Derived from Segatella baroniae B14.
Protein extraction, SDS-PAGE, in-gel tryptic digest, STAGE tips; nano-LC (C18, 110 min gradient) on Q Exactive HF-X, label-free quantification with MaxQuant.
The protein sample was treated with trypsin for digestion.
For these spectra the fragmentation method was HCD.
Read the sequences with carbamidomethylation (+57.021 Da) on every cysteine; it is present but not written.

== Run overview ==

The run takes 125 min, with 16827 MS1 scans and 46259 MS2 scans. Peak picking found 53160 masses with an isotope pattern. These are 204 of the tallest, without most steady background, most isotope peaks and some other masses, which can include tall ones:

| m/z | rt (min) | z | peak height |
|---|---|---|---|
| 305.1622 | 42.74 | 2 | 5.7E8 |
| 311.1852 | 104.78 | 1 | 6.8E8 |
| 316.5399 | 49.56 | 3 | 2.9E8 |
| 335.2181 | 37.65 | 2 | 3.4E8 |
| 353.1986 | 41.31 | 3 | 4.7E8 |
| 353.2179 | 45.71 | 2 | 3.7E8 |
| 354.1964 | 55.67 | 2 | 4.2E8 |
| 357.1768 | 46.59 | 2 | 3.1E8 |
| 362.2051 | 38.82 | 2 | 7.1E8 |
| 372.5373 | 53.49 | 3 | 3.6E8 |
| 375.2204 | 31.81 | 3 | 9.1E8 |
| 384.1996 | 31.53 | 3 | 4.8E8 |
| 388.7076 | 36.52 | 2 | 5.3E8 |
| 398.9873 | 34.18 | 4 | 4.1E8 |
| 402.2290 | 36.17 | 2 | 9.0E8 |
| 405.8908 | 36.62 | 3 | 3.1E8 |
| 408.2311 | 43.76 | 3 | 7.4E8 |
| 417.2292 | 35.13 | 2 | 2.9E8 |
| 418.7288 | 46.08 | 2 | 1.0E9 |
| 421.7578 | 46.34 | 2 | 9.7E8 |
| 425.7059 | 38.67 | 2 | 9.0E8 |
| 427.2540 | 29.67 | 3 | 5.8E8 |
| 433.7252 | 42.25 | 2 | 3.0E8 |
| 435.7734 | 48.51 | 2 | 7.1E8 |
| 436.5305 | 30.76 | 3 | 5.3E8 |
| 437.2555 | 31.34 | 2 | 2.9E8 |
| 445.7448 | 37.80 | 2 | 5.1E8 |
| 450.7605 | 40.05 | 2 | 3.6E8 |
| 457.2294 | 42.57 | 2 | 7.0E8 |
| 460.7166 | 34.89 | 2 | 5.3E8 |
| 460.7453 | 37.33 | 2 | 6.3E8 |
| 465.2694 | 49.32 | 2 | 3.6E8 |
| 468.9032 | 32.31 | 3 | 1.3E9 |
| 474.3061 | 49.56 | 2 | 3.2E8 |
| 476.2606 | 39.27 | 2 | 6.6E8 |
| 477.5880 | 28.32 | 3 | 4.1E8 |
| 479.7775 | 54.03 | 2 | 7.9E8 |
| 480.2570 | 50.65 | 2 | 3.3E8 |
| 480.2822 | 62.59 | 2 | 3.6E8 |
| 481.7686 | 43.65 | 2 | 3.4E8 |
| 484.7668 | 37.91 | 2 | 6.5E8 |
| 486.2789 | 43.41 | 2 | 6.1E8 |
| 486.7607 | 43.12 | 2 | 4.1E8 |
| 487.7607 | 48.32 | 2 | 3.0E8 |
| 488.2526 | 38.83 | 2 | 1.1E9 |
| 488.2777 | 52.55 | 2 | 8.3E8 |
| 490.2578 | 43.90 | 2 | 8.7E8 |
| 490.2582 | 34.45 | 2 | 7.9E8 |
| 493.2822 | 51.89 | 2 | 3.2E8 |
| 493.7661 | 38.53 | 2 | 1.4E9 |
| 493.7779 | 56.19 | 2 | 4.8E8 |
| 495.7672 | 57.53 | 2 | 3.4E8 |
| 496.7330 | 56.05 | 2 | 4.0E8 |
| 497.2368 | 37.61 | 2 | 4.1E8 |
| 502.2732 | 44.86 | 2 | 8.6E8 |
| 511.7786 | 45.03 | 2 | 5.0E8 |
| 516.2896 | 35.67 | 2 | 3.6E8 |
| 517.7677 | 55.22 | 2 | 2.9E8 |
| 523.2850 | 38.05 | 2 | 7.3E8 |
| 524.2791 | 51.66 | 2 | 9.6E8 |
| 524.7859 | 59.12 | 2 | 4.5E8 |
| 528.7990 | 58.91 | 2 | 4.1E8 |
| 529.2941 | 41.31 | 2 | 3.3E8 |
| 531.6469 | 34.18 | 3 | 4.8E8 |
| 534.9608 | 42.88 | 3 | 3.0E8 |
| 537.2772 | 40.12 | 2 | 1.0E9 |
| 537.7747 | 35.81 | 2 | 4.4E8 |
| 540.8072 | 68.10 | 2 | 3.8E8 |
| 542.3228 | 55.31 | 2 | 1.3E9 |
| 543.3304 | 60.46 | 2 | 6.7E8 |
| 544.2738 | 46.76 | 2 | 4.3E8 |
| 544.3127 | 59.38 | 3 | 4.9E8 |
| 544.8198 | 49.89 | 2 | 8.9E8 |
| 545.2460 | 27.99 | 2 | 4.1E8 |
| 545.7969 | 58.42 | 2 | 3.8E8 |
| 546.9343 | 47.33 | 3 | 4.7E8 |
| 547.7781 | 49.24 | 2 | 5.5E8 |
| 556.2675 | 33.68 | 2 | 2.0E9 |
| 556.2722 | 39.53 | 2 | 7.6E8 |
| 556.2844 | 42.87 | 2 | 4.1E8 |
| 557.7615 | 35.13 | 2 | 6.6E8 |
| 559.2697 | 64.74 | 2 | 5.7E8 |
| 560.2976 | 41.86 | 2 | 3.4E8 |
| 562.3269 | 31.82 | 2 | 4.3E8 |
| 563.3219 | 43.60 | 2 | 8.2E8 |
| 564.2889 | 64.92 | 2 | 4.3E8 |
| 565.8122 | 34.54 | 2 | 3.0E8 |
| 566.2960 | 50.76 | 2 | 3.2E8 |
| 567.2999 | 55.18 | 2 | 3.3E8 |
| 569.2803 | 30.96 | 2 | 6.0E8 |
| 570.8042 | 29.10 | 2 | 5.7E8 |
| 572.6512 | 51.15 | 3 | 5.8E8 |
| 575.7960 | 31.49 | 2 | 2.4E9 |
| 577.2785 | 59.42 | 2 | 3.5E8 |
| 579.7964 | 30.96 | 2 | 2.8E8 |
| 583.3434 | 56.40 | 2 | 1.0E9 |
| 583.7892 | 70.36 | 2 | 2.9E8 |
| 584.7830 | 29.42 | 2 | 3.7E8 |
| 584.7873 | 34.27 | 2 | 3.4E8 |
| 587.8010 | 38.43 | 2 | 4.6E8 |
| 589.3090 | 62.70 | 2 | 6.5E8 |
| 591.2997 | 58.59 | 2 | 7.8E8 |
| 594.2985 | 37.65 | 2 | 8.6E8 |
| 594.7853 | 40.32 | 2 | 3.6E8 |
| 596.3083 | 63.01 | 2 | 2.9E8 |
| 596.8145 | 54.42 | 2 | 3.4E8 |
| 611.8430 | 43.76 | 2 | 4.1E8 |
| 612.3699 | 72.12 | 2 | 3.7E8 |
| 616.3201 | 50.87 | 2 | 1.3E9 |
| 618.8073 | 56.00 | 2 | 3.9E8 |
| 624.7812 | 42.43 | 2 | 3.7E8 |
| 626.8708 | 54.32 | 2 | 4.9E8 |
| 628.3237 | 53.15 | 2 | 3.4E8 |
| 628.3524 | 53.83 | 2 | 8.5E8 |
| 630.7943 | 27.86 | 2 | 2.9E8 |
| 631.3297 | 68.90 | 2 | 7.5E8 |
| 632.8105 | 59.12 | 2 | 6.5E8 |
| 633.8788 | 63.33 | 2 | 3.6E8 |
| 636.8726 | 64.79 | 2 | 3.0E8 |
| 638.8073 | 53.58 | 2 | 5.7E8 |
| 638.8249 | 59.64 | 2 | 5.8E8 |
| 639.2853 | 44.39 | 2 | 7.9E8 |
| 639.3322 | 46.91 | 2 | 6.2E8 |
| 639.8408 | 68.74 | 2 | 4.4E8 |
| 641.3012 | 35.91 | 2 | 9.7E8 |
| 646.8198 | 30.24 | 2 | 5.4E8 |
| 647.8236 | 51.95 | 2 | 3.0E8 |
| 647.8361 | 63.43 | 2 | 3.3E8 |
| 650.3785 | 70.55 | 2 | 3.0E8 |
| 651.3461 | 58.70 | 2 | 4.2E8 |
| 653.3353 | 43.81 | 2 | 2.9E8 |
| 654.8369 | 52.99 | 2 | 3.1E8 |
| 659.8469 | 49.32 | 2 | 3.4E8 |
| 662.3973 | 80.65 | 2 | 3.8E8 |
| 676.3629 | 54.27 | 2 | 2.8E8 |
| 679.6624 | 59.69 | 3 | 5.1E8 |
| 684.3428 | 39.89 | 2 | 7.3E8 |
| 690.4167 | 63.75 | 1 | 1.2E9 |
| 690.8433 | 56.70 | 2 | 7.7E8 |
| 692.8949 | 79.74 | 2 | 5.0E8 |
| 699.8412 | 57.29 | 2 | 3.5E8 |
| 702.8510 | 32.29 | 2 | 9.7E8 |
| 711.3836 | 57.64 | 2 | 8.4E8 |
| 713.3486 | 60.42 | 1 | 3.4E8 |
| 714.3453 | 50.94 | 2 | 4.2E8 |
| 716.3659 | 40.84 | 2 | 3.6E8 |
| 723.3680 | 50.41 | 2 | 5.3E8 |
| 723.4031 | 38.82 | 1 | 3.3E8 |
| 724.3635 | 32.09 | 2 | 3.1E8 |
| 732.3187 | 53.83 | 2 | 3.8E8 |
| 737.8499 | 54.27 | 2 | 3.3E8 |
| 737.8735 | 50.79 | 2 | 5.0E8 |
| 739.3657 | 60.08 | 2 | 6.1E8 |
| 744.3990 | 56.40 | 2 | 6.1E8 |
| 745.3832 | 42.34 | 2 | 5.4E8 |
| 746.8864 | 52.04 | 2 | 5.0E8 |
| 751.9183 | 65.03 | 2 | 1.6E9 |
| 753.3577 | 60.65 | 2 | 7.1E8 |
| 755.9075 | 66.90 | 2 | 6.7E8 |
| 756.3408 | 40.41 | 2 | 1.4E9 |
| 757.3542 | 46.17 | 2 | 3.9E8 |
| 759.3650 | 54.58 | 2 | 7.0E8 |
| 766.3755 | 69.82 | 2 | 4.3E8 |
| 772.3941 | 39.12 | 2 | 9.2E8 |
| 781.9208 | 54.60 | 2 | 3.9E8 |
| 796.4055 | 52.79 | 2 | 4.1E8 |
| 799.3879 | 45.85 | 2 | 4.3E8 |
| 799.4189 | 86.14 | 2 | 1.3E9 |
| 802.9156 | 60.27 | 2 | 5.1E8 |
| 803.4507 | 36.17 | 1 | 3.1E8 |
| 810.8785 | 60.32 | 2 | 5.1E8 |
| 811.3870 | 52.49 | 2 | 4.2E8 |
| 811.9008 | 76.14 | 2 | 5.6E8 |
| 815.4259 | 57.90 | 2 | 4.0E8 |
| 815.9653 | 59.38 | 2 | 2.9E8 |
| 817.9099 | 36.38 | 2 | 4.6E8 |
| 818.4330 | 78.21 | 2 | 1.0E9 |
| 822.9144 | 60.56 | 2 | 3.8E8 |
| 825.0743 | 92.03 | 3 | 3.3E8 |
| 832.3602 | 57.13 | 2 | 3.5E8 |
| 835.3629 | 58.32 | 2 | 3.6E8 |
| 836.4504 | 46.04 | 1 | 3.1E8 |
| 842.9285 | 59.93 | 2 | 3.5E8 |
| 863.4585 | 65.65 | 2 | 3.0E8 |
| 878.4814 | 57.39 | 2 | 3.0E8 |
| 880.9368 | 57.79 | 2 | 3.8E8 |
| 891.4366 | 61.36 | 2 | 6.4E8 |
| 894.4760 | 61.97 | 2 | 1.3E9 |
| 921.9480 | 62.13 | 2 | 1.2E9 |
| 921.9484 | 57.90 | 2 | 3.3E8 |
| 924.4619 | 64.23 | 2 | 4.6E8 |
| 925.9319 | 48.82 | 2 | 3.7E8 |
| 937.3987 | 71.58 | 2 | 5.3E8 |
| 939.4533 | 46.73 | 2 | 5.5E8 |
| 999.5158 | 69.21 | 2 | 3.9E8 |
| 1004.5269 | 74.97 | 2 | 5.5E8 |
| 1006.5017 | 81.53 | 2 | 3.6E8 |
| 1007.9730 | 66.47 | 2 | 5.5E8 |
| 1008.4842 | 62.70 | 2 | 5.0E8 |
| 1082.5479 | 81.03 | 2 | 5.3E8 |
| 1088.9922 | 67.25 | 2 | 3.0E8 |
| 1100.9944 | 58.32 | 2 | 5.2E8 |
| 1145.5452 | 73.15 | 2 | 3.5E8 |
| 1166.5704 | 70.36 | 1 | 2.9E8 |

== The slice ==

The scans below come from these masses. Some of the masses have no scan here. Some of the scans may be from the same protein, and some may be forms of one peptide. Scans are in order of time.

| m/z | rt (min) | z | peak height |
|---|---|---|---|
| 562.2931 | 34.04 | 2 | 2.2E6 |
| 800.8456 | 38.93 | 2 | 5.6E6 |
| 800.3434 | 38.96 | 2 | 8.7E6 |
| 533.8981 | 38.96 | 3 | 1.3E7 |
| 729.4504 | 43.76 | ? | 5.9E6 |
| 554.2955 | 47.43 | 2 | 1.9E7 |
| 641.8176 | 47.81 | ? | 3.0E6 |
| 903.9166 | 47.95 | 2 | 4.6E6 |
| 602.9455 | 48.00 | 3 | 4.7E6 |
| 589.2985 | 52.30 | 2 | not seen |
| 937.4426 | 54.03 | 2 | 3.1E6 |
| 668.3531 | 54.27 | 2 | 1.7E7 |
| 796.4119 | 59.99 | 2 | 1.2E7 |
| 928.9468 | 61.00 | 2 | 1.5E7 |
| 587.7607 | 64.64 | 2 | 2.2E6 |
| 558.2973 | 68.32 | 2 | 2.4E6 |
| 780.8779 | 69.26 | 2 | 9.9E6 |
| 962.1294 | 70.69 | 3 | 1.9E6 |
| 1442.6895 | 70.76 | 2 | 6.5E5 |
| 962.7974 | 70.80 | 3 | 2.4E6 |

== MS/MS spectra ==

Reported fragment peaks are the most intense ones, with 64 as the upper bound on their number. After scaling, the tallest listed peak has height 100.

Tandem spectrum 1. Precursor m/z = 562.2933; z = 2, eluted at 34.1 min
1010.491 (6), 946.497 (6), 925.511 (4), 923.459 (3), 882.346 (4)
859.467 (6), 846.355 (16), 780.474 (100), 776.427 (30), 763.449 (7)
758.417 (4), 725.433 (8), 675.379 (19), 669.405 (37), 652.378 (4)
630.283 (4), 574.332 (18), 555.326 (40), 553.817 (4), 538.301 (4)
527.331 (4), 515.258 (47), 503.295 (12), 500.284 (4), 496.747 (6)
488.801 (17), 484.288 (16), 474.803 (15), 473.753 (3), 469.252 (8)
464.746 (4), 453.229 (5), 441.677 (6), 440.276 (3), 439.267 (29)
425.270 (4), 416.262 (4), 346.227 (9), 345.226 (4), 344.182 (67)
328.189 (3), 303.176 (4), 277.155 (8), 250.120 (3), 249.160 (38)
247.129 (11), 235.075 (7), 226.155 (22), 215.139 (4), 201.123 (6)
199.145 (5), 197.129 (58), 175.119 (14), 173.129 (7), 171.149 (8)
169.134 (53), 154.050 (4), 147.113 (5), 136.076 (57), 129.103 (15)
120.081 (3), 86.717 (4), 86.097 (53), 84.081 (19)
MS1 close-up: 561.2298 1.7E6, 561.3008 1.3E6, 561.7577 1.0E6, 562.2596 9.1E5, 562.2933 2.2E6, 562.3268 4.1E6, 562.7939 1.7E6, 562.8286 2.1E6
Identified fragments: 175.119 (y1), 303.176 (y2), 416.262 (y3), 503.295 (y4), 574.332 (y5), 675.379 (y6), 776.427 (y7), 923.459 (y8), 1010.491 (y9), 201.123 (b2), 758.417 (y7-H2O), 859.467 (y8-CH4SO), 453.229 (y8-H2O++), 946.497 (y9-CH4SO), 496.747 (y9-H2O++), 173.129 (a2), 86.097 (imm L/I)
Suggested sequence: ISM(+15.99)TTASLQR (99%)
Source protein: LPS-assembly protein LptD central domain-containing protein (PBR_1820, D8DUR9, Segatella baroniae)

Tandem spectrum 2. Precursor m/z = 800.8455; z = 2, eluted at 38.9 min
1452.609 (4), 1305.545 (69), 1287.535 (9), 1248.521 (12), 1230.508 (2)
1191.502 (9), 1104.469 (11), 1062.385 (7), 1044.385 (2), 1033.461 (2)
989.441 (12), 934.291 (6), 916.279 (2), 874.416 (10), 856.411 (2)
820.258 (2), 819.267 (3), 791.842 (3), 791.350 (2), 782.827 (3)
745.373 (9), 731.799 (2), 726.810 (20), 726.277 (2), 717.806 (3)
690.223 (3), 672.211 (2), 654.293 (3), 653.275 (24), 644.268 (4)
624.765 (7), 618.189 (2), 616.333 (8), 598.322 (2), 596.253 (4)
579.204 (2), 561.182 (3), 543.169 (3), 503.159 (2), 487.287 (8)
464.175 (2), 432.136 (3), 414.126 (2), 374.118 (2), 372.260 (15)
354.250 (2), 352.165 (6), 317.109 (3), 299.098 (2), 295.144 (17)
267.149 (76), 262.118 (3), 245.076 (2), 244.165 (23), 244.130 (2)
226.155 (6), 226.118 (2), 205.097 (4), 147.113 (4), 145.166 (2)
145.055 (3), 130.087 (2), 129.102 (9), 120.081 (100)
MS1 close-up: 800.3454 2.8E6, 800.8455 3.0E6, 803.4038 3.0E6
Identified fragments: 147.113 (y1), 244.165 (y2), 372.260 (y3), 487.287 (y4), 616.333 (y5), 745.373 (y6), 874.416 (y7), 989.441 (y8), 1104.469 (y9), 1191.502 (y10), 596.253 (y10++), 1248.521 (y11), 624.765 (y11++), 1305.545 (y12), 653.275 (y12++), 1452.609 (y13), 726.810 (y13++), 295.144 (b2), 352.165 (b3), 726.277 (b7), 129.102 (y1-H2O), 130.087 (y1-NH3), 226.155 (y2-H2O), 354.250 (y3-H2O), 598.322 (y5-H2O), 856.411 (y7-H2O), 1230.508 (y11-H2O), 1287.535 (y12-H2O), 644.268 (y12-H2O++), 717.806 (y13-H2O++), 267.149 (a2), 205.097 (FG internal), 244.130 (DK internal), 245.076 (DE internal), 262.118 (FGG internal), 317.109 (GGSD internal), 374.118 (DEE internal), 503.159 (DEEE internal), 120.081 (imm F)
Suggested sequence: FFGGSDDEEEDKPK isolated at M+1 (99%)
Source protein: LPS-assembly protein LptD central domain-containing protein (PBR_1820, D8DUR9, Segatella baroniae)

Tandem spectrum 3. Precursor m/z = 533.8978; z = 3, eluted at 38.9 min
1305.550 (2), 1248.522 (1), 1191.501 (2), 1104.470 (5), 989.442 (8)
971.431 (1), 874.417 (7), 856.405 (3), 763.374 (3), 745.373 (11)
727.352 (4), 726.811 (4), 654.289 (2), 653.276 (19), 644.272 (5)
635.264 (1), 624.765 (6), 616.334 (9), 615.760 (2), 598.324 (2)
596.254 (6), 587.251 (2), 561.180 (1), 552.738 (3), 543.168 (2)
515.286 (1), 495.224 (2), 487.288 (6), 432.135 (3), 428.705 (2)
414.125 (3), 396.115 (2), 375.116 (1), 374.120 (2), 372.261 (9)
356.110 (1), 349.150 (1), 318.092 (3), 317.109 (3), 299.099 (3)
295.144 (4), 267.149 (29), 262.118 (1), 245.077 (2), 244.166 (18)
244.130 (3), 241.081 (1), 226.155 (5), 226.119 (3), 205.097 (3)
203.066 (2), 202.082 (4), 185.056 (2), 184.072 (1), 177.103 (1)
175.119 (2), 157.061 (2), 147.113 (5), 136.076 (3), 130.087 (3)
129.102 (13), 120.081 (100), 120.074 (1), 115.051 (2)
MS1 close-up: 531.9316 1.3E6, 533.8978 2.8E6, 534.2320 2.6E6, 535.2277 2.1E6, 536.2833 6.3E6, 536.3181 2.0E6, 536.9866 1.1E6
Identified fragments: 147.113 (y1), 244.166 (y2), 372.261 (y3), 487.288 (y4), 616.334 (y5), 745.373 (y6), 874.417 (y7), 989.442 (y8), 495.224 (y8++), 1104.470 (y9), 552.738 (y9++), 1191.501 (y10), 596.254 (y10++), 1248.522 (y11), 624.765 (y11++), 1305.550 (y12), 653.276 (y12++), 726.811 (y13++), 295.144 (b2), 129.102 (y1-H2O), 130.087 (y1-NH3), 226.155 (y2-H2O), 598.324 (y5-H2O), 856.405 (y7-H2O), 428.705 (y7-H2O++), 971.431 (y8-H2O), 587.251 (y10-H2O++), 615.760 (y11-H2O++), 644.272 (y12-H2O++), 267.149 (a2), 115.051 (GG internal), 177.103 (FG-CO internal), 184.072 (GGS-H2O internal), 185.056 (SD-H2O internal), 202.082 (GGS internal), 203.066 (SD internal), 205.097 (FG internal), 244.130 (DK internal), 245.077 (DE internal), 262.118 (FGG internal), 317.109 (GGSD internal), 318.092 (SDD internal), 349.150 (FGGS internal), 356.110 (DEE-H2O internal), 374.120 (DEE internal), 375.116 (GSDD internal), 120.081 (imm F)
Suggested sequence: FFGGSDDEEEDKPK (99%)
Source protein: LPS-assembly protein LptD central domain-containing protein (PBR_1820, D8DUR9, Segatella baroniae)

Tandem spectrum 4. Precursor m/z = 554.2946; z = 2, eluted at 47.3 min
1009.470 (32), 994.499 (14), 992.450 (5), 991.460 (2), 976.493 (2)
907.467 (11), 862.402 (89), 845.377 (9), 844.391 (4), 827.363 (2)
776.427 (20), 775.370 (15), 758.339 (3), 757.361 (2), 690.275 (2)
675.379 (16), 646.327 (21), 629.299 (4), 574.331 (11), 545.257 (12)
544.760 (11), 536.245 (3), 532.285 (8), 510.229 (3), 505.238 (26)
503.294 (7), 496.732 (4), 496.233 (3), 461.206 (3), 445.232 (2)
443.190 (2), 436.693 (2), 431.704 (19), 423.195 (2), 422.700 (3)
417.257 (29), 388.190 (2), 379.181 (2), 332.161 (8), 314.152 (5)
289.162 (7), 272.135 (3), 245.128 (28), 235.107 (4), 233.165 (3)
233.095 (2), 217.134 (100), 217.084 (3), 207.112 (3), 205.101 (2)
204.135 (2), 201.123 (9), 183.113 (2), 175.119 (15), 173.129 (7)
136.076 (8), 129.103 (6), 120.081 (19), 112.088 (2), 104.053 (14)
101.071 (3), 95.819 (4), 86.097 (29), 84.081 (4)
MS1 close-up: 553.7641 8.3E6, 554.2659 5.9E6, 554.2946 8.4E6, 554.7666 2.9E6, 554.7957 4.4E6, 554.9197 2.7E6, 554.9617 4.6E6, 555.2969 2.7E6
Compared with scan 1, the neutral mass is about 16.00 Da lighter. The peaks in common include that scan's b2, y1, y4, y5, y6 and y7. Shifted by that mass: that scan's y8 to 907.467, y9 to 994.499.
Identified fragments: 175.119 (y1), 503.294 (y4), 574.331 (y5), 675.379 (y6), 776.427 (y7), 907.467 (y8), 994.499 (y9), 201.123 (b2), 332.161 (b3), 445.232 (y8-H2O++), 976.493 (y9-H2O), 183.113 (b2-H2O), 314.152 (b3-H2O), 173.129 (a2), 86.097 (imm L/I), 101.071 (imm Q), 104.053 (imm M), 112.088 (imm R-NH3)
Suggested sequence: ISMTTASLQR (99%)
Source protein: LPS-assembly protein LptD central domain-containing protein (PBR_1820, D8DUR9, Segatella baroniae)

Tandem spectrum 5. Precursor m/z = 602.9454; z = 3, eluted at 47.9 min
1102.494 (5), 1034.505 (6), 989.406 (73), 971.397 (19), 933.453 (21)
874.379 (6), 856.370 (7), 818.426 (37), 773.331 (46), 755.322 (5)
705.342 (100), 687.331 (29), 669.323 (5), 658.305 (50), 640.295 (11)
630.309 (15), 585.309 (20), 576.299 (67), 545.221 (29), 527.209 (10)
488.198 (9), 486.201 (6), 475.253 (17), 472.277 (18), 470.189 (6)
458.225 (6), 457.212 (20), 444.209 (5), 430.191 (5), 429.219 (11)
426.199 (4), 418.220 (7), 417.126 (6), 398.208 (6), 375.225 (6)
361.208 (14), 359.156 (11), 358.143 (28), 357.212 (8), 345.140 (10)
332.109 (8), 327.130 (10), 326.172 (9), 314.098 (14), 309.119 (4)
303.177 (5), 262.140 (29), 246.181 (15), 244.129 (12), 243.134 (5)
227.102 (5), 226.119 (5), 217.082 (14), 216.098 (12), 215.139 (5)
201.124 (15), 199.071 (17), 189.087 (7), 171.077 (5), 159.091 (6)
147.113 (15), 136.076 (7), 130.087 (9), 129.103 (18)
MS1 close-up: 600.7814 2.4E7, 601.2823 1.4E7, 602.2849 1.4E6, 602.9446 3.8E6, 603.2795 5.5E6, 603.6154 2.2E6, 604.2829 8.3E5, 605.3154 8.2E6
Identified fragments: 147.113 (y1), 262.140 (y2), 361.208 (y3), 475.253 (y4), 576.299 (y5), 705.342 (y6), 818.426 (y7), 933.453 (y8), 1034.505 (y9), 244.129 (b2), 359.156 (b3), 488.198 (b4), 545.221 (b5), 658.305 (b6), 773.331 (b7), 874.379 (b8), 989.406 (b9), 1102.494 (b10), 129.103 (y1-H2O), 130.087 (y1-NH3), 458.225 (y4-NH3), 687.331 (y6-H2O), 226.119 (b2-H2O), 227.102 (b2-NH3), 171.077 (b3-H2O++), 470.189 (b4-H2O), 527.209 (b5-H2O), 640.295 (b6-H2O), 755.322 (b7-H2O), 856.370 (b8-H2O), 971.397 (b9-H2O), 486.201 (b9-H2O++), 630.309 (a6), 189.087 (DT-CO internal), 199.071 (DT-H2O internal), 215.139 (IE-CO internal), 216.098 (TN internal), 217.082 (DT internal), 243.134 (IE internal), 314.098 (DTD-H2O internal), 327.130 (ETN-H2O internal), 332.109 (DTD internal), 345.140 (ETN internal), 417.126 (DDEG internal), 430.191 (TNVD internal), 444.209 (ETNV internal)
Suggested sequence: KDDEGIDTDIETNVDK (99%)
Source protein: LPS-assembly protein LptD central domain-containing protein (PBR_1820, D8DUR9, Segatella baroniae)

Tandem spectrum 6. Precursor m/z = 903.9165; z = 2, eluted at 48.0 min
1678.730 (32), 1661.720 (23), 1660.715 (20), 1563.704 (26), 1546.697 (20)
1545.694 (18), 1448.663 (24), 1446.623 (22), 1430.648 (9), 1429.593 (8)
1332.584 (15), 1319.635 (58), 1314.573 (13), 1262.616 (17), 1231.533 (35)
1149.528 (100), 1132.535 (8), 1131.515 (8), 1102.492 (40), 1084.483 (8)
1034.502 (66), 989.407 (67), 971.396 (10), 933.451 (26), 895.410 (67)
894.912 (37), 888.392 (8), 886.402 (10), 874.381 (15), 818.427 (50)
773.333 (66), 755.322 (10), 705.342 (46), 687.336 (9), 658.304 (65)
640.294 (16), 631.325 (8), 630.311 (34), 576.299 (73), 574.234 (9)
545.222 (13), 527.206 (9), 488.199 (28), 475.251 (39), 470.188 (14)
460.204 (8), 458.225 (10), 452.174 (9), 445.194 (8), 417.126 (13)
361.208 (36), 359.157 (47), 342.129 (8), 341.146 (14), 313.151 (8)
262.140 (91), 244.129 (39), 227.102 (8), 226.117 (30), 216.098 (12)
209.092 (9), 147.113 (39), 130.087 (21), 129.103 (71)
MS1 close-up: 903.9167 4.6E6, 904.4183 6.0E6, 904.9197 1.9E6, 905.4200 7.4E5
Same neutral mass as scan 5, at another charge and at about the same time. Recurring here: scan 5's y2, y3, y4, y5, y6, y7, y8 and y9.
Identified fragments: 147.113 (y1), 262.140 (y2), 361.208 (y3), 475.251 (y4), 576.299 (y5), 705.342 (y6), 818.427 (y7), 933.451 (y8), 1034.502 (y9), 1149.528 (y10), 1262.616 (y11), 1319.635 (y12), 1563.704 (y14), 1678.730 (y15), 244.129 (b2), 359.157 (b3), 488.199 (b4), 545.222 (b5), 658.304 (b6), 773.333 (b7), 874.381 (b8), 989.407 (b9), 1102.492 (b10), 1231.533 (b11), 1332.584 (b12), 1446.623 (b13), 1545.694 (b14), 1660.715 (b15), 129.103 (y1-H2O), 130.087 (y1-NH3), 458.225 (y4-NH3), 687.336 (y6-H2O), 1131.515 (y10-H2O), 226.117 (b2-H2O), 227.102 (b2-NH3), 341.146 (b3-H2O), 342.129 (b3-NH3), 470.188 (b4-H2O), 527.206 (b5-H2O), 640.294 (b6-H2O), 755.322 (b7-H2O), 971.396 (b9-H2O), 1084.483 (b10-H2O), 1314.573 (b12-H2O), 1429.593 (b13-NH3), 460.204 (a4), 630.311 (a6), 894.912 (precursor-H2O++), 895.410 (precursor-NH3++), 216.098 (TN internal), 417.126 (DDEG internal), 445.194 (IDTD internal), 1546.697 (b14 isotope), 1661.720 (b15 isotope)
Suggested sequence: KDDEGIDTDIETNVDK (99%)
Source protein: LPS-assembly protein LptD central domain-containing protein (PBR_1820, D8DUR9, Segatella baroniae)

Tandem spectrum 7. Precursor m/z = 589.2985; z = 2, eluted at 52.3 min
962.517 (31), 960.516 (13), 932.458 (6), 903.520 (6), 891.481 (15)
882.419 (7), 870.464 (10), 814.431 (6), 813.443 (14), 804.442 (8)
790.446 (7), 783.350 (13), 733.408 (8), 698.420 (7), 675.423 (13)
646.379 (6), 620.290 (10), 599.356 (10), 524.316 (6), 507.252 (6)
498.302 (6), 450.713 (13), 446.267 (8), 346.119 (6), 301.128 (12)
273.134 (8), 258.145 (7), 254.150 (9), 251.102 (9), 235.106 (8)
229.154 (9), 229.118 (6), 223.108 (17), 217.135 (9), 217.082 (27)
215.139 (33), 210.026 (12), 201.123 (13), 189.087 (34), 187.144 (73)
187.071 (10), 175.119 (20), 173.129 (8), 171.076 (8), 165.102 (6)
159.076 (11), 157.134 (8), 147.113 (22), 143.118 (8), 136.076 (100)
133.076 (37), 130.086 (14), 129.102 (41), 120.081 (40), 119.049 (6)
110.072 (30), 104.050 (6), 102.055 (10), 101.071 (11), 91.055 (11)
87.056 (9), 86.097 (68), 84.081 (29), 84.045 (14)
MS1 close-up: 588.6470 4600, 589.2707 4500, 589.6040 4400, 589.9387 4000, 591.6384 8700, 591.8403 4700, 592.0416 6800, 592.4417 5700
Identified fragments: 147.113 (y1), 498.302 (y4), 599.356 (y5), 698.420 (y6), 813.443 (y7), 960.516 (y8), 217.082 (b2), 129.102 (y1-H2O), 130.086 (y1-NH3), 189.087 (a2), 84.045 (imm E-H2O), 84.081 (imm K-NH3), 86.097 (imm L/I), 102.055 (imm E), 110.072 (imm H), 120.081 (imm F)
Suggested sequence: SEFDVTHLTK isolated at M+1 (90%)
Source protein: Putative L-asparaginase (PBR_1713, D8DV97, Segatella baroniae)
Probable co-eluting peptide: TLASASSLGLEK (2+, m/z 588.83): 215.139 (b2), 646.379 (y6), 733.408 (y7), 804.442 (y8), 891.481 (y9), 962.517 (y10)

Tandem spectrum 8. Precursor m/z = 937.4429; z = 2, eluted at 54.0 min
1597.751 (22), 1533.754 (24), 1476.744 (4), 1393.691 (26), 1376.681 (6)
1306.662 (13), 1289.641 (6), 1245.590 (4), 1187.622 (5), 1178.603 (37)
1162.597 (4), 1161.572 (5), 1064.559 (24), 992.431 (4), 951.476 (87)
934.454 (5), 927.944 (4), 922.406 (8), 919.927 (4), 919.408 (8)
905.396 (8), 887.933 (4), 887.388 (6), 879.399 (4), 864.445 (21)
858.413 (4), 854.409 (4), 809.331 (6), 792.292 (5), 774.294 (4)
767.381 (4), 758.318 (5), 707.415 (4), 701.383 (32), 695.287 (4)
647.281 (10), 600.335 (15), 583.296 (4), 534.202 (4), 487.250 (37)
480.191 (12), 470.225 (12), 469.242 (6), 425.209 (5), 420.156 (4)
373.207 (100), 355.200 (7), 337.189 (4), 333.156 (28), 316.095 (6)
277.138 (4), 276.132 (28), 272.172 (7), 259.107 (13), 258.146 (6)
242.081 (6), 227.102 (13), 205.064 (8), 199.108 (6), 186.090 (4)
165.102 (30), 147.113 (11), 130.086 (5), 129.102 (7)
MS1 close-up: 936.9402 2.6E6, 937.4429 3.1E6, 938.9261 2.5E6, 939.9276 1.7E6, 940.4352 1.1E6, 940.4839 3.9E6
Identified fragments: 147.113 (y1), 373.207 (y3), 487.250 (y4), 600.335 (y5), 701.383 (y6), 864.445 (y7), 951.476 (y8), 1064.559 (y9), 1178.603 (y10), 1306.662 (y11), 1393.691 (y12), 276.132 (b2), 333.156 (b3), 480.191 (b4), 695.287 (b6), 809.331 (b7), 922.406 (b8), 129.102 (y1-H2O), 130.086 (y1-NH3), 258.146 (y2-H2O), 355.200 (y3-H2O), 469.242 (y4-H2O), 470.225 (y4-NH3), 934.454 (y8-NH3), 1161.572 (y10-NH3), 1289.641 (y11-NH3), 1533.754 (y14-CH4SO), 854.409 (y15-H2O++), 259.107 (b2-NH3), 792.292 (b7-NH3), 858.413 (b8-CH4SO), 927.944 (precursor-H2O++), 199.108 (PE-CO internal), 205.064 (GM(+15.99) internal), 227.102 (PE internal), 420.156 (QGM(+15.99)S internal)
Suggested sequence: FQGM(+15.99)SQNISYTLNPEK isolated at M+1 (99%)
Source protein: LPS-assembly protein LptD central domain-containing protein (PBR_1820, D8DUR9, Segatella baroniae)

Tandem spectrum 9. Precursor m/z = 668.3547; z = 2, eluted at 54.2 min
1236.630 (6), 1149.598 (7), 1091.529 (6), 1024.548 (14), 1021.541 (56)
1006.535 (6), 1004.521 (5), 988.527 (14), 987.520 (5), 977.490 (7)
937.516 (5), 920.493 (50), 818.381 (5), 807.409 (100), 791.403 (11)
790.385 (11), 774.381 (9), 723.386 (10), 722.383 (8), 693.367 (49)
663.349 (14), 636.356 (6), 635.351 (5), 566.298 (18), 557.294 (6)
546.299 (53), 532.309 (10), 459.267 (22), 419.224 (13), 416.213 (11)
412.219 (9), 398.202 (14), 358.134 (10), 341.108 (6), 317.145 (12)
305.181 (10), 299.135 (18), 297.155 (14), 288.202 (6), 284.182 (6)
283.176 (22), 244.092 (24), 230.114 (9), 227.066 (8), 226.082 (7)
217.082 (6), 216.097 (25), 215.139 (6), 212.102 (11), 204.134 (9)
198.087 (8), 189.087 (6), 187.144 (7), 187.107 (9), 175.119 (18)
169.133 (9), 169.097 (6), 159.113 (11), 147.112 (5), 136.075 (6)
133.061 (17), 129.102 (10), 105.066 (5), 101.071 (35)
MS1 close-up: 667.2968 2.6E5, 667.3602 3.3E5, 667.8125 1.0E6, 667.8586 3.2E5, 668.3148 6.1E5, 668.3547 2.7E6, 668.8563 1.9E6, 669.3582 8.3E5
Identified fragments: 175.119 (y1), 288.202 (y2), 459.267 (y4), 546.299 (y5), 693.367 (y6), 807.409 (y7), 920.493 (y8), 1021.541 (y9), 1149.598 (y10), 1236.630 (y11), 187.107 (b2), 416.213 (b4), 790.385 (y7-NH3), 1004.521 (y9-NH3), 566.298 (y10-H2O++), 169.097 (b2-H2O), 297.155 (b3-H2O), 398.202 (b4-H2O), 159.113 (a2), 187.144 (TL-CO internal), 198.087 (SQ-H2O internal), 212.102 (QT-H2O internal), 215.139 (TL internal), 216.097 (SQ internal), 230.114 (QT internal), 299.135 (SQT-H2O internal), 317.145 (SQT internal), 101.071 (imm Q)
Suggested sequence: VSQTLNFSGNIR (99%)
Source protein: LPS-assembly protein LptD central domain-containing protein (PBR_1820, D8DUR9, Segatella baroniae)

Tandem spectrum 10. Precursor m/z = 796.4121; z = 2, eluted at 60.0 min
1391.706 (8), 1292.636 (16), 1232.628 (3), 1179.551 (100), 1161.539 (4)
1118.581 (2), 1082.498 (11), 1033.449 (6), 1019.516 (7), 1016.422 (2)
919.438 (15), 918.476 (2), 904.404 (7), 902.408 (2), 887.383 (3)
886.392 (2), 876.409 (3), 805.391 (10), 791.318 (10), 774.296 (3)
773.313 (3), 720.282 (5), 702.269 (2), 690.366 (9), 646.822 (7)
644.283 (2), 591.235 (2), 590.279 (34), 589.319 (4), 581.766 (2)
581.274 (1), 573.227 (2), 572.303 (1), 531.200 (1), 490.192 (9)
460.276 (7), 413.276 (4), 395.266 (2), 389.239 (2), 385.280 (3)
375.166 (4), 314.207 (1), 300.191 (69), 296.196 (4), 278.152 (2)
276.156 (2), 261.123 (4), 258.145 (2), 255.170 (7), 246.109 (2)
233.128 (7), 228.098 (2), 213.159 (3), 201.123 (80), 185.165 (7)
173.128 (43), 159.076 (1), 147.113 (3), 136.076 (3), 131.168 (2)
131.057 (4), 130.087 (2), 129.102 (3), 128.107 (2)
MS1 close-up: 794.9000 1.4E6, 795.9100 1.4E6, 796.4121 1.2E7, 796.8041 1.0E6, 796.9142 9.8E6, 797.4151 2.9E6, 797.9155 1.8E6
Identified fragments: 147.113 (y1), 278.152 (y2), 805.391 (y7), 918.476 (y8), 1019.516 (y9), 1118.581 (y10), 1232.628 (y11), 159.076 (b2), 246.109 (b3), 572.303 (b6), 129.102 (y1-H2O), 130.087 (y1-NH3), 261.123 (y2-NH3), 228.098 (b3-H2O)
Suggested sequence: TGSINVTLGNNIEMK isolated at M+1 (90%)
Source protein: LPS-assembly protein LptD central domain-containing protein (PBR_1820, D8DUR9, Segatella baroniae)

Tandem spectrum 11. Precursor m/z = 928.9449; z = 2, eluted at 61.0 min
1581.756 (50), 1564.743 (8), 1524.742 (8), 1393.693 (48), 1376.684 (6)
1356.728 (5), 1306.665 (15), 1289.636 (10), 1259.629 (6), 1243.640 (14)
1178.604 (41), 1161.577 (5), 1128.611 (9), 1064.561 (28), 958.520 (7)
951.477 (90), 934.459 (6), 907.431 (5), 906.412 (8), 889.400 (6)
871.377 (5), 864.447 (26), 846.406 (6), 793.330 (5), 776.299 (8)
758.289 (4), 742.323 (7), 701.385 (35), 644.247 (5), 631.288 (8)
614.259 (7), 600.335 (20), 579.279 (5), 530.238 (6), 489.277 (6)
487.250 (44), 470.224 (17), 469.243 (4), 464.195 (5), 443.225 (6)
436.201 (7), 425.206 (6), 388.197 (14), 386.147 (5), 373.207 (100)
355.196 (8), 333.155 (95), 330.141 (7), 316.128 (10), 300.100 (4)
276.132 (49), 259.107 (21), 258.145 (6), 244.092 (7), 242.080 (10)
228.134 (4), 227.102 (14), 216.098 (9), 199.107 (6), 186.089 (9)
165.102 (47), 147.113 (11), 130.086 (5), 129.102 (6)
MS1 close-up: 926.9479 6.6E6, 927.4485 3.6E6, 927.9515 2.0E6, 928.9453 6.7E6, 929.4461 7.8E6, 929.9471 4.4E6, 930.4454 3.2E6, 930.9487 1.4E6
Identified fragments: 147.113 (y1), 373.207 (y3), 487.250 (y4), 600.335 (y5), 701.385 (y6), 864.447 (y7), 951.477 (y8), 1064.561 (y9), 1178.604 (y10), 1306.665 (y11), 1393.693 (y12), 1524.742 (y13), 276.132 (b2), 333.155 (b3), 464.195 (b4), 793.330 (b7), 906.412 (b8), 129.102 (y1-H2O), 130.086 (y1-NH3), 258.145 (y2-H2O), 355.196 (y3-H2O), 469.243 (y4-H2O), 470.224 (y4-NH3), 934.459 (y8-NH3), 1161.577 (y10-NH3), 1289.636 (y11-NH3), 1564.743 (y14-NH3), 846.406 (y15-H2O++), 259.107 (b2-NH3), 316.128 (b3-NH3), 776.299 (b7-NH3), 436.201 (a4), 186.089 (QG internal), 199.107 (PE-CO internal), 216.098 (SQ internal), 227.102 (PE internal), 228.134 (NI internal), 330.141 (SQN internal), 443.225 (SQNI internal)
Suggested sequence: FQGMSQNISYTLNPEK (99%)
Source protein: LPS-assembly protein LptD central domain-containing protein (PBR_1820, D8DUR9, Segatella baroniae)

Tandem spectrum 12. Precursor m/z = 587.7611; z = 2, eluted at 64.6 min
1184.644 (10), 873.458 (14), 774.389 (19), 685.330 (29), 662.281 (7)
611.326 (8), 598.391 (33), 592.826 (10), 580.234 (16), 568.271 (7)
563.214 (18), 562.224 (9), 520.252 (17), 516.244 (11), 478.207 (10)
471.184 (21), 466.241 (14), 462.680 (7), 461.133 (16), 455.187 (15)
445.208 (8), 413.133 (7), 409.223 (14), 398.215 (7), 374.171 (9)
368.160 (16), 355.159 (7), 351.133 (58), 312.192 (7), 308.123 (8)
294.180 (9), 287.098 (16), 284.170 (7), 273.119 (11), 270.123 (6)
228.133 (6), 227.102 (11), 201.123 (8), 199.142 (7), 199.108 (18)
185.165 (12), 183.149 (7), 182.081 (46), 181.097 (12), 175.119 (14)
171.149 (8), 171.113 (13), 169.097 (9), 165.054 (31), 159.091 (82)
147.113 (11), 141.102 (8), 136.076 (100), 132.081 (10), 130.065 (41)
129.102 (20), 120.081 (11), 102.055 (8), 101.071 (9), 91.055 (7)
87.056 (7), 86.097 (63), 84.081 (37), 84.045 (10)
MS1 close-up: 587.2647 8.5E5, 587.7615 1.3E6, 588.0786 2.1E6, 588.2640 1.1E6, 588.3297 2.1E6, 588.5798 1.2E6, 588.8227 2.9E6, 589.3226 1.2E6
Identified fragments: 182.081 (y1), 368.160 (y2), 308.123 (b3), 580.234 (b6), 478.207 (y3-H2O), 562.224 (b6-H2O), 563.214 (b6-NH3), 662.281 (b7-NH3), 273.119 (SNA internal), 84.045 (imm Q-NH3), 87.056 (imm N), 101.071 (imm Q), 136.076 (imm Y), 159.091 (imm W)
Suggested sequence: SGYSNAVQWY (90%)
Source protein: LPS-assembly protein LptD central domain-containing protein (PBR_1820, D8DUR9, Segatella baroniae)
Probable co-eluting peptide: KVVISAPAGNDLPTIVYNVNHK (4+, m/z 588.08): 147.113 (y1), 284.170 (y2), 398.215 (y3), 598.391 (b6), 611.326 (y5), 774.389 (y6), 873.458 (y7), 1184.644 (y10)

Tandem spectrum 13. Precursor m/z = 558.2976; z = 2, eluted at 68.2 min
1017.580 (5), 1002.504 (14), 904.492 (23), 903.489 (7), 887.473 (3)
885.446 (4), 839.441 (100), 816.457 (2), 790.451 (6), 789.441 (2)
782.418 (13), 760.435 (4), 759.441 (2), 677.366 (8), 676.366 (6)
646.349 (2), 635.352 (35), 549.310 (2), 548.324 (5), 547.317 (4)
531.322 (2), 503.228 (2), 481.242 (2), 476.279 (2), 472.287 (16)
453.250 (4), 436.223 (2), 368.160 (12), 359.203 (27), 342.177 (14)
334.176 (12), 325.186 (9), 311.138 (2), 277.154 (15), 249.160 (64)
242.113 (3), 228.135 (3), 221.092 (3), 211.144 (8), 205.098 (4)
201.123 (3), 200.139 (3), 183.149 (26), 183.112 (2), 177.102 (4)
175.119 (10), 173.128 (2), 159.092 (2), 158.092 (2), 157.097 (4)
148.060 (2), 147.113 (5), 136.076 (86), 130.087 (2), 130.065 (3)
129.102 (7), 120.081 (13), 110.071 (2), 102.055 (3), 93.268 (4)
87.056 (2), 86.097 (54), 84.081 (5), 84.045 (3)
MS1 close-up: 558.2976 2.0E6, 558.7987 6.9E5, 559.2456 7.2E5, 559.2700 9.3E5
Identified fragments: 175.119 (y1), 359.203 (y3), 472.287 (y4), 635.352 (y5), 782.418 (y6), 839.441 (y7), 1002.504 (y8), 277.154 (b2), 334.176 (b3), 481.242 (b4), 158.092 (y1-NH3), 342.177 (y3-NH3), 228.135 (y4-NH3++), 249.160 (a2), 453.250 (a4), 177.102 (GF-CO internal), 183.149 (IP-CO internal), 205.098 (GF internal), 211.144 (IP internal), 221.092 (YG internal), 311.138 (FY internal), 368.160 (YGF internal), 86.097 (imm L/I), 120.081 (imm F), 136.076 (imm Y)
Suggested sequence: LYGFYIPSR (99%)
Source protein: LPS-assembly protein LptD central domain-containing protein (PBR_1820, D8DUR9, Segatella baroniae)

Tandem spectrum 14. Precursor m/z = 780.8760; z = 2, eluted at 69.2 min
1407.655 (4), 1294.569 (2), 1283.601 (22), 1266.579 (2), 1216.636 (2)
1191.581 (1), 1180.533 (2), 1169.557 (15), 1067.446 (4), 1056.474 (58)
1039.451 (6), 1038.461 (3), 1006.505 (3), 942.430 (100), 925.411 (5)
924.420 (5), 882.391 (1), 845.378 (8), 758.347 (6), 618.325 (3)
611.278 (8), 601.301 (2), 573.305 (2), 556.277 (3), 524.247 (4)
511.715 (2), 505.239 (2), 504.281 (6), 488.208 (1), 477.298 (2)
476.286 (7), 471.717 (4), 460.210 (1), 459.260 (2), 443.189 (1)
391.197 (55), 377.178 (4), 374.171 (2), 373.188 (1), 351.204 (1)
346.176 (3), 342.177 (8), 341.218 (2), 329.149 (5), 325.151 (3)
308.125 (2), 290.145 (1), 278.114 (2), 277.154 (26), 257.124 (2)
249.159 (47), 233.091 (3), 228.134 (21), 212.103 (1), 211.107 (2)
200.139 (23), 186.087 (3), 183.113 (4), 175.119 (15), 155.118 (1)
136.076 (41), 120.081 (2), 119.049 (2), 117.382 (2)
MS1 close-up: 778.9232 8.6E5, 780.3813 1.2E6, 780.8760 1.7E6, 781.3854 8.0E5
Identified fragments: 175.119 (y1), 290.145 (y2), 377.178 (y3), 524.247 (y4), 611.278 (y5), 758.347 (y6), 845.378 (y7), 942.430 (y8), 471.717 (y8++), 1056.474 (y9), 1169.557 (y10), 1283.601 (y11), 277.154 (b2), 391.197 (b3), 504.281 (b4), 618.325 (b5), 924.420 (y8-H2O), 925.411 (y8-NH3), 1038.461 (y9-H2O), 1039.451 (y9-NH3), 1266.579 (y11-NH3), 373.188 (b3-H2O), 374.171 (b3-NH3), 601.301 (b5-NH3), 249.159 (a2), 476.286 (a4), 200.139 (IN-CO internal), 212.103 (NP internal), 228.134 (IN internal), 341.218 (INI internal), 342.177 (NIN internal), 120.081 (imm F), 136.076 (imm Y)
Suggested sequence: YININPSFSFSDR isolated at M+1 (99%)
Source protein: LPS-assembly protein LptD central domain-containing protein (PBR_1820, D8DUR9, Segatella baroniae)

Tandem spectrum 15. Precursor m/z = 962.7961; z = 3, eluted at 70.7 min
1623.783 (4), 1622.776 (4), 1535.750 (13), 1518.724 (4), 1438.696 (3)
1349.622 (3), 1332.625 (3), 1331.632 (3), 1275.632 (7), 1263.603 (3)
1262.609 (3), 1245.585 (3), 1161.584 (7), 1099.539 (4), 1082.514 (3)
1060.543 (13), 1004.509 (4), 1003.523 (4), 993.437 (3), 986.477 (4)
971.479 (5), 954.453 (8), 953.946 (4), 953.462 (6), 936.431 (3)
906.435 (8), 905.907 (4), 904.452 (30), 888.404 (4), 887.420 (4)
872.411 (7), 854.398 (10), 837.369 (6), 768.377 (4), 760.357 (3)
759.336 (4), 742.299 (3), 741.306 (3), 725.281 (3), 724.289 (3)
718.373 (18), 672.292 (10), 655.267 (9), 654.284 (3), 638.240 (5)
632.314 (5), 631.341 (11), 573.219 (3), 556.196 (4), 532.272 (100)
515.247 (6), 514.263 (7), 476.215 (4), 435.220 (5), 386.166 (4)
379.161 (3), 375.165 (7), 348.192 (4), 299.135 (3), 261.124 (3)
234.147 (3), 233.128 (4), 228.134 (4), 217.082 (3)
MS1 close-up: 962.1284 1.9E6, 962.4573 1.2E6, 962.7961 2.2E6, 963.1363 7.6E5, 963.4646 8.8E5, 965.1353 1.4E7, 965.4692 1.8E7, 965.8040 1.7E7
Identified fragments: 234.147 (y2), 348.192 (y3), 435.220 (y4), 532.272 (y5), 631.341 (y6), 718.373 (y7), 904.452 (y8), 1003.523 (y9), 1060.543 (y10), 1161.584 (y11), 1275.632 (y12), 1438.696 (y13), 1535.750 (y14), 768.377 (y14++), 1622.776 (y15), 217.082 (b2), 672.292 (b7), 872.411 (b9), 971.479 (b10), 1099.539 (b11), 1262.609 (b12), 1349.622 (b13), 514.263 (y5-H2O), 515.247 (y5-NH3), 887.420 (y8-NH3), 1518.724 (y14-NH3), 556.196 (b6-NH3), 654.284 (b7-H2O), 655.267 (b7-NH3), 742.299 (b8-NH3), 854.398 (b9-H2O), 953.462 (b10-H2O), 954.453 (b10-NH3), 1082.514 (b11-NH3), 1245.585 (b12-NH3), 1331.632 (b13-H2O), 228.134 (VQ internal), 233.128 (PY-CO internal), 261.124 (PY internal), 299.135 (PSN internal), 375.165 (PYN internal), 379.161 (QYS internal), 386.166 (PSNS internal), 476.215 (QYSP internal), 1263.603 (b12 isotope), 1332.625 (b13-H2O isotope), 1623.783 (y15 isotope)
Suggested sequence: TDANGNVSIVQYSPYNTGVWSVPSNSK isolated at M+2 (99%)
Source protein: LPS-assembly protein LptD central domain-containing protein (PBR_1820, D8DUR9, Segatella baroniae)

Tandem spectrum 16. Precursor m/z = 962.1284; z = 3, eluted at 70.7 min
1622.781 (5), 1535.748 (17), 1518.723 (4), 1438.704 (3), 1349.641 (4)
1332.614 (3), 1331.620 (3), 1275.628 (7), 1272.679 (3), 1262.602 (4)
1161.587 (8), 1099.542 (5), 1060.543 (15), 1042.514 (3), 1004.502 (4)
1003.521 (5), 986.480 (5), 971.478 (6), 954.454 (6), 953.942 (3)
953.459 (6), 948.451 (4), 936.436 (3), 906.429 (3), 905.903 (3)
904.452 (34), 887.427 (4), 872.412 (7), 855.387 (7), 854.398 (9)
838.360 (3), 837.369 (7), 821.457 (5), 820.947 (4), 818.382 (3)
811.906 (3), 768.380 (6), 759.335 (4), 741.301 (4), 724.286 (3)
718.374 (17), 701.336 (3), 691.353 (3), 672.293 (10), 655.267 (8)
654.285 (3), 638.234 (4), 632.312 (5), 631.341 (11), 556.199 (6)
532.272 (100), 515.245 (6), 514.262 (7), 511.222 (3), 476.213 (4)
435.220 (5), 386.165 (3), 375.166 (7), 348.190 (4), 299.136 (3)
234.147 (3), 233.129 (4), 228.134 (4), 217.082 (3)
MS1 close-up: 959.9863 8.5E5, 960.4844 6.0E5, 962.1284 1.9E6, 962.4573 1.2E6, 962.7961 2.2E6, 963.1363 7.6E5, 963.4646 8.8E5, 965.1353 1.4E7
Identified fragments: 234.147 (y2), 348.190 (y3), 435.220 (y4), 532.272 (y5), 631.341 (y6), 718.374 (y7), 904.452 (y8), 1003.521 (y9), 1060.543 (y10), 1161.587 (y11), 1275.628 (y12), 1438.704 (y13), 1535.748 (y14), 768.380 (y14++), 1622.781 (y15), 217.082 (b2), 672.293 (b7), 759.335 (b8), 872.412 (b9), 971.478 (b10), 1099.542 (b11), 1262.602 (b12), 1349.641 (b13), 514.262 (y5-H2O), 515.245 (y5-NH3), 887.427 (y8-NH3), 1518.723 (y14-NH3), 948.451 (y17-H2O++), 556.199 (b6-NH3), 654.285 (b7-H2O), 655.267 (b7-NH3), 854.398 (b9-H2O), 855.387 (b9-NH3), 953.459 (b10-H2O), 954.454 (b10-NH3), 1331.620 (b13-H2O), 1332.614 (b13-NH3), 228.134 (VQ internal), 299.136 (PSN internal), 375.166 (PYN internal), 386.165 (PSNS internal), 476.213 (QYSP internal), 511.222 (YSPY internal)
Suggested sequence: TDANGNVSIVQYSPYNTGVWSVPSNSK (99%)
Source protein: LPS-assembly protein LptD central domain-containing protein (PBR_1820, D8DUR9, Segatella baroniae)

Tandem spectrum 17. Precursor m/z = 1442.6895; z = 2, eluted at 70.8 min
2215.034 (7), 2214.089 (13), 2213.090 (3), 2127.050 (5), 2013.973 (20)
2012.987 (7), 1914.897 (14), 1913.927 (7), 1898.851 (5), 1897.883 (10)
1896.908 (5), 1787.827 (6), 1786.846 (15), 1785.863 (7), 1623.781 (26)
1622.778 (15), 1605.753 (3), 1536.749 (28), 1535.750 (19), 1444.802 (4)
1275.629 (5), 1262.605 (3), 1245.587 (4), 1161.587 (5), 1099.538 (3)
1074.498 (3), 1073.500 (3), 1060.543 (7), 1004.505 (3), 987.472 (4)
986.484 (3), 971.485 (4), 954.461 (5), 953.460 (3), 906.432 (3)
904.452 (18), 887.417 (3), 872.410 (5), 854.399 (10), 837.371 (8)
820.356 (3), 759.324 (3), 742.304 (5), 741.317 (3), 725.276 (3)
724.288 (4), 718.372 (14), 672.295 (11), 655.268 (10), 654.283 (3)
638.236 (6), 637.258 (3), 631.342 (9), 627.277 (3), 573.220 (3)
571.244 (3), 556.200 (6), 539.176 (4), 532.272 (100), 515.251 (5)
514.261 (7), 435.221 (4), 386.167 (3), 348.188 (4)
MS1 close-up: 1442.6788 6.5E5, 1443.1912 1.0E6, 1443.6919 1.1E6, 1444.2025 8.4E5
The same neutral mass as scan 16, at another charge and at about the same time. Recurring here: that scan's y6, y7, y8, y10, y11, y12, y14 and y15.
Identified fragments: 348.188 (y3), 435.221 (y4), 532.272 (y5), 631.342 (y6), 718.372 (y7), 904.452 (y8), 1060.543 (y10), 1161.587 (y11), 1275.629 (y12), 1535.750 (y14), 1622.778 (y15), 1785.863 (y16), 1913.927 (y17), 2012.987 (y18), 2213.090 (y20), 573.220 (b6), 672.295 (b7), 759.324 (b8), 872.410 (b9), 971.485 (b10), 1099.538 (b11), 1262.605 (b12), 514.261 (y5-H2O), 515.251 (y5-NH3), 887.417 (y8-NH3), 986.484 (y9-NH3), 1605.753 (y15-NH3), 556.200 (b6-NH3), 654.283 (b7-H2O), 655.268 (b7-NH3), 741.317 (b8-H2O), 742.304 (b8-NH3), 854.399 (b9-H2O), 953.460 (b10-H2O), 954.461 (b10-NH3), 1245.587 (b12-NH3), 386.167 (PSNS internal), 1536.749 (y14 isotope), 1623.781 (y15 isotope)
Suggested sequence: TDANGNVSIVQYSPYNTGVWSVPSNSK (99%)
Source protein: LPS-assembly protein LptD central domain-containing protein (PBR_1820, D8DUR9, Segatella baroniae)

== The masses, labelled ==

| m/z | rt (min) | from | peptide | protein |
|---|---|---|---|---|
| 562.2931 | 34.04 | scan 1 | ISM(+15.99)TTASLQR | LPS-assembly protein LptD central domain-containing protein (D8DUR9) |
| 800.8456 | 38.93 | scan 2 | FFGGSDDEEEDKPK isolated at M+1 | LPS-assembly protein LptD central domain-containing protein (D8DUR9) |
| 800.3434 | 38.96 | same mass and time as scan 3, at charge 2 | FFGGSDDEEEDKPK | LPS-assembly protein LptD central domain-containing protein (D8DUR9) |
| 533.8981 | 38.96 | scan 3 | FFGGSDDEEEDKPK | LPS-assembly protein LptD central domain-containing protein (D8DUR9) |
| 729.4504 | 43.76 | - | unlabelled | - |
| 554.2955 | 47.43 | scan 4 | ISMTTASLQR | LPS-assembly protein LptD central domain-containing protein (D8DUR9) |
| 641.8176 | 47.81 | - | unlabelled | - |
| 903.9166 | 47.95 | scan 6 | KDDEGIDTDIETNVDK | LPS-assembly protein LptD central domain-containing protein (D8DUR9) |
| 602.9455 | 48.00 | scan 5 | KDDEGIDTDIETNVDK | LPS-assembly protein LptD central domain-containing protein (D8DUR9) |
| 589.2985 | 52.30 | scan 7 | SEFDVTHLTK isolated at M+1 | Putative L-asparaginase (D8DV97) |
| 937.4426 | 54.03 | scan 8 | FQGM(+15.99)SQNISYTLNPEK isolated at M+1 | LPS-assembly protein LptD central domain-containing protein (D8DUR9) |
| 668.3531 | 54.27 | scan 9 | VSQTLNFSGNIR | LPS-assembly protein LptD central domain-containing protein (D8DUR9) |
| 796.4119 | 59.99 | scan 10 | TGSINVTLGNNIEMK isolated at M+1 | LPS-assembly protein LptD central domain-containing protein (D8DUR9) |
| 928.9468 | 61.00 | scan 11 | FQGMSQNISYTLNPEK | LPS-assembly protein LptD central domain-containing protein (D8DUR9) |
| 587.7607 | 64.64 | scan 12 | SGYSNAVQWY | LPS-assembly protein LptD central domain-containing protein (D8DUR9) |
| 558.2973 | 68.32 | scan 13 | LYGFYIPSR | LPS-assembly protein LptD central domain-containing protein (D8DUR9) |
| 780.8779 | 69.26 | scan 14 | YININPSFSFSDR isolated at M+1 | LPS-assembly protein LptD central domain-containing protein (D8DUR9) |
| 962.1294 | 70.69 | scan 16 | TDANGNVSIVQYSPYNTGVWSVPSNSK | LPS-assembly protein LptD central domain-containing protein (D8DUR9) |
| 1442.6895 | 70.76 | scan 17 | TDANGNVSIVQYSPYNTGVWSVPSNSK | LPS-assembly protein LptD central domain-containing protein (D8DUR9) |
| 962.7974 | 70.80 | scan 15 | TDANGNVSIVQYSPYNTGVWSVPSNSK isolated at M+2 | LPS-assembly protein LptD central domain-containing protein (D8DUR9) |

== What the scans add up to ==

- Scans 1, 2, 3, 4, 5, 6, 8, 9, 10, 11, 12, 13, 14, 15, 16 and 17: 10 peptides of LPS-assembly protein LptD central domain-containing protein (PBR_1820, D8DUR9, Segatella baroniae). These scans cover residues 499-511, 552-560, 600-641, 727-742, 746-775, 834-845, 865-874 and 914-923 of its 923 residues.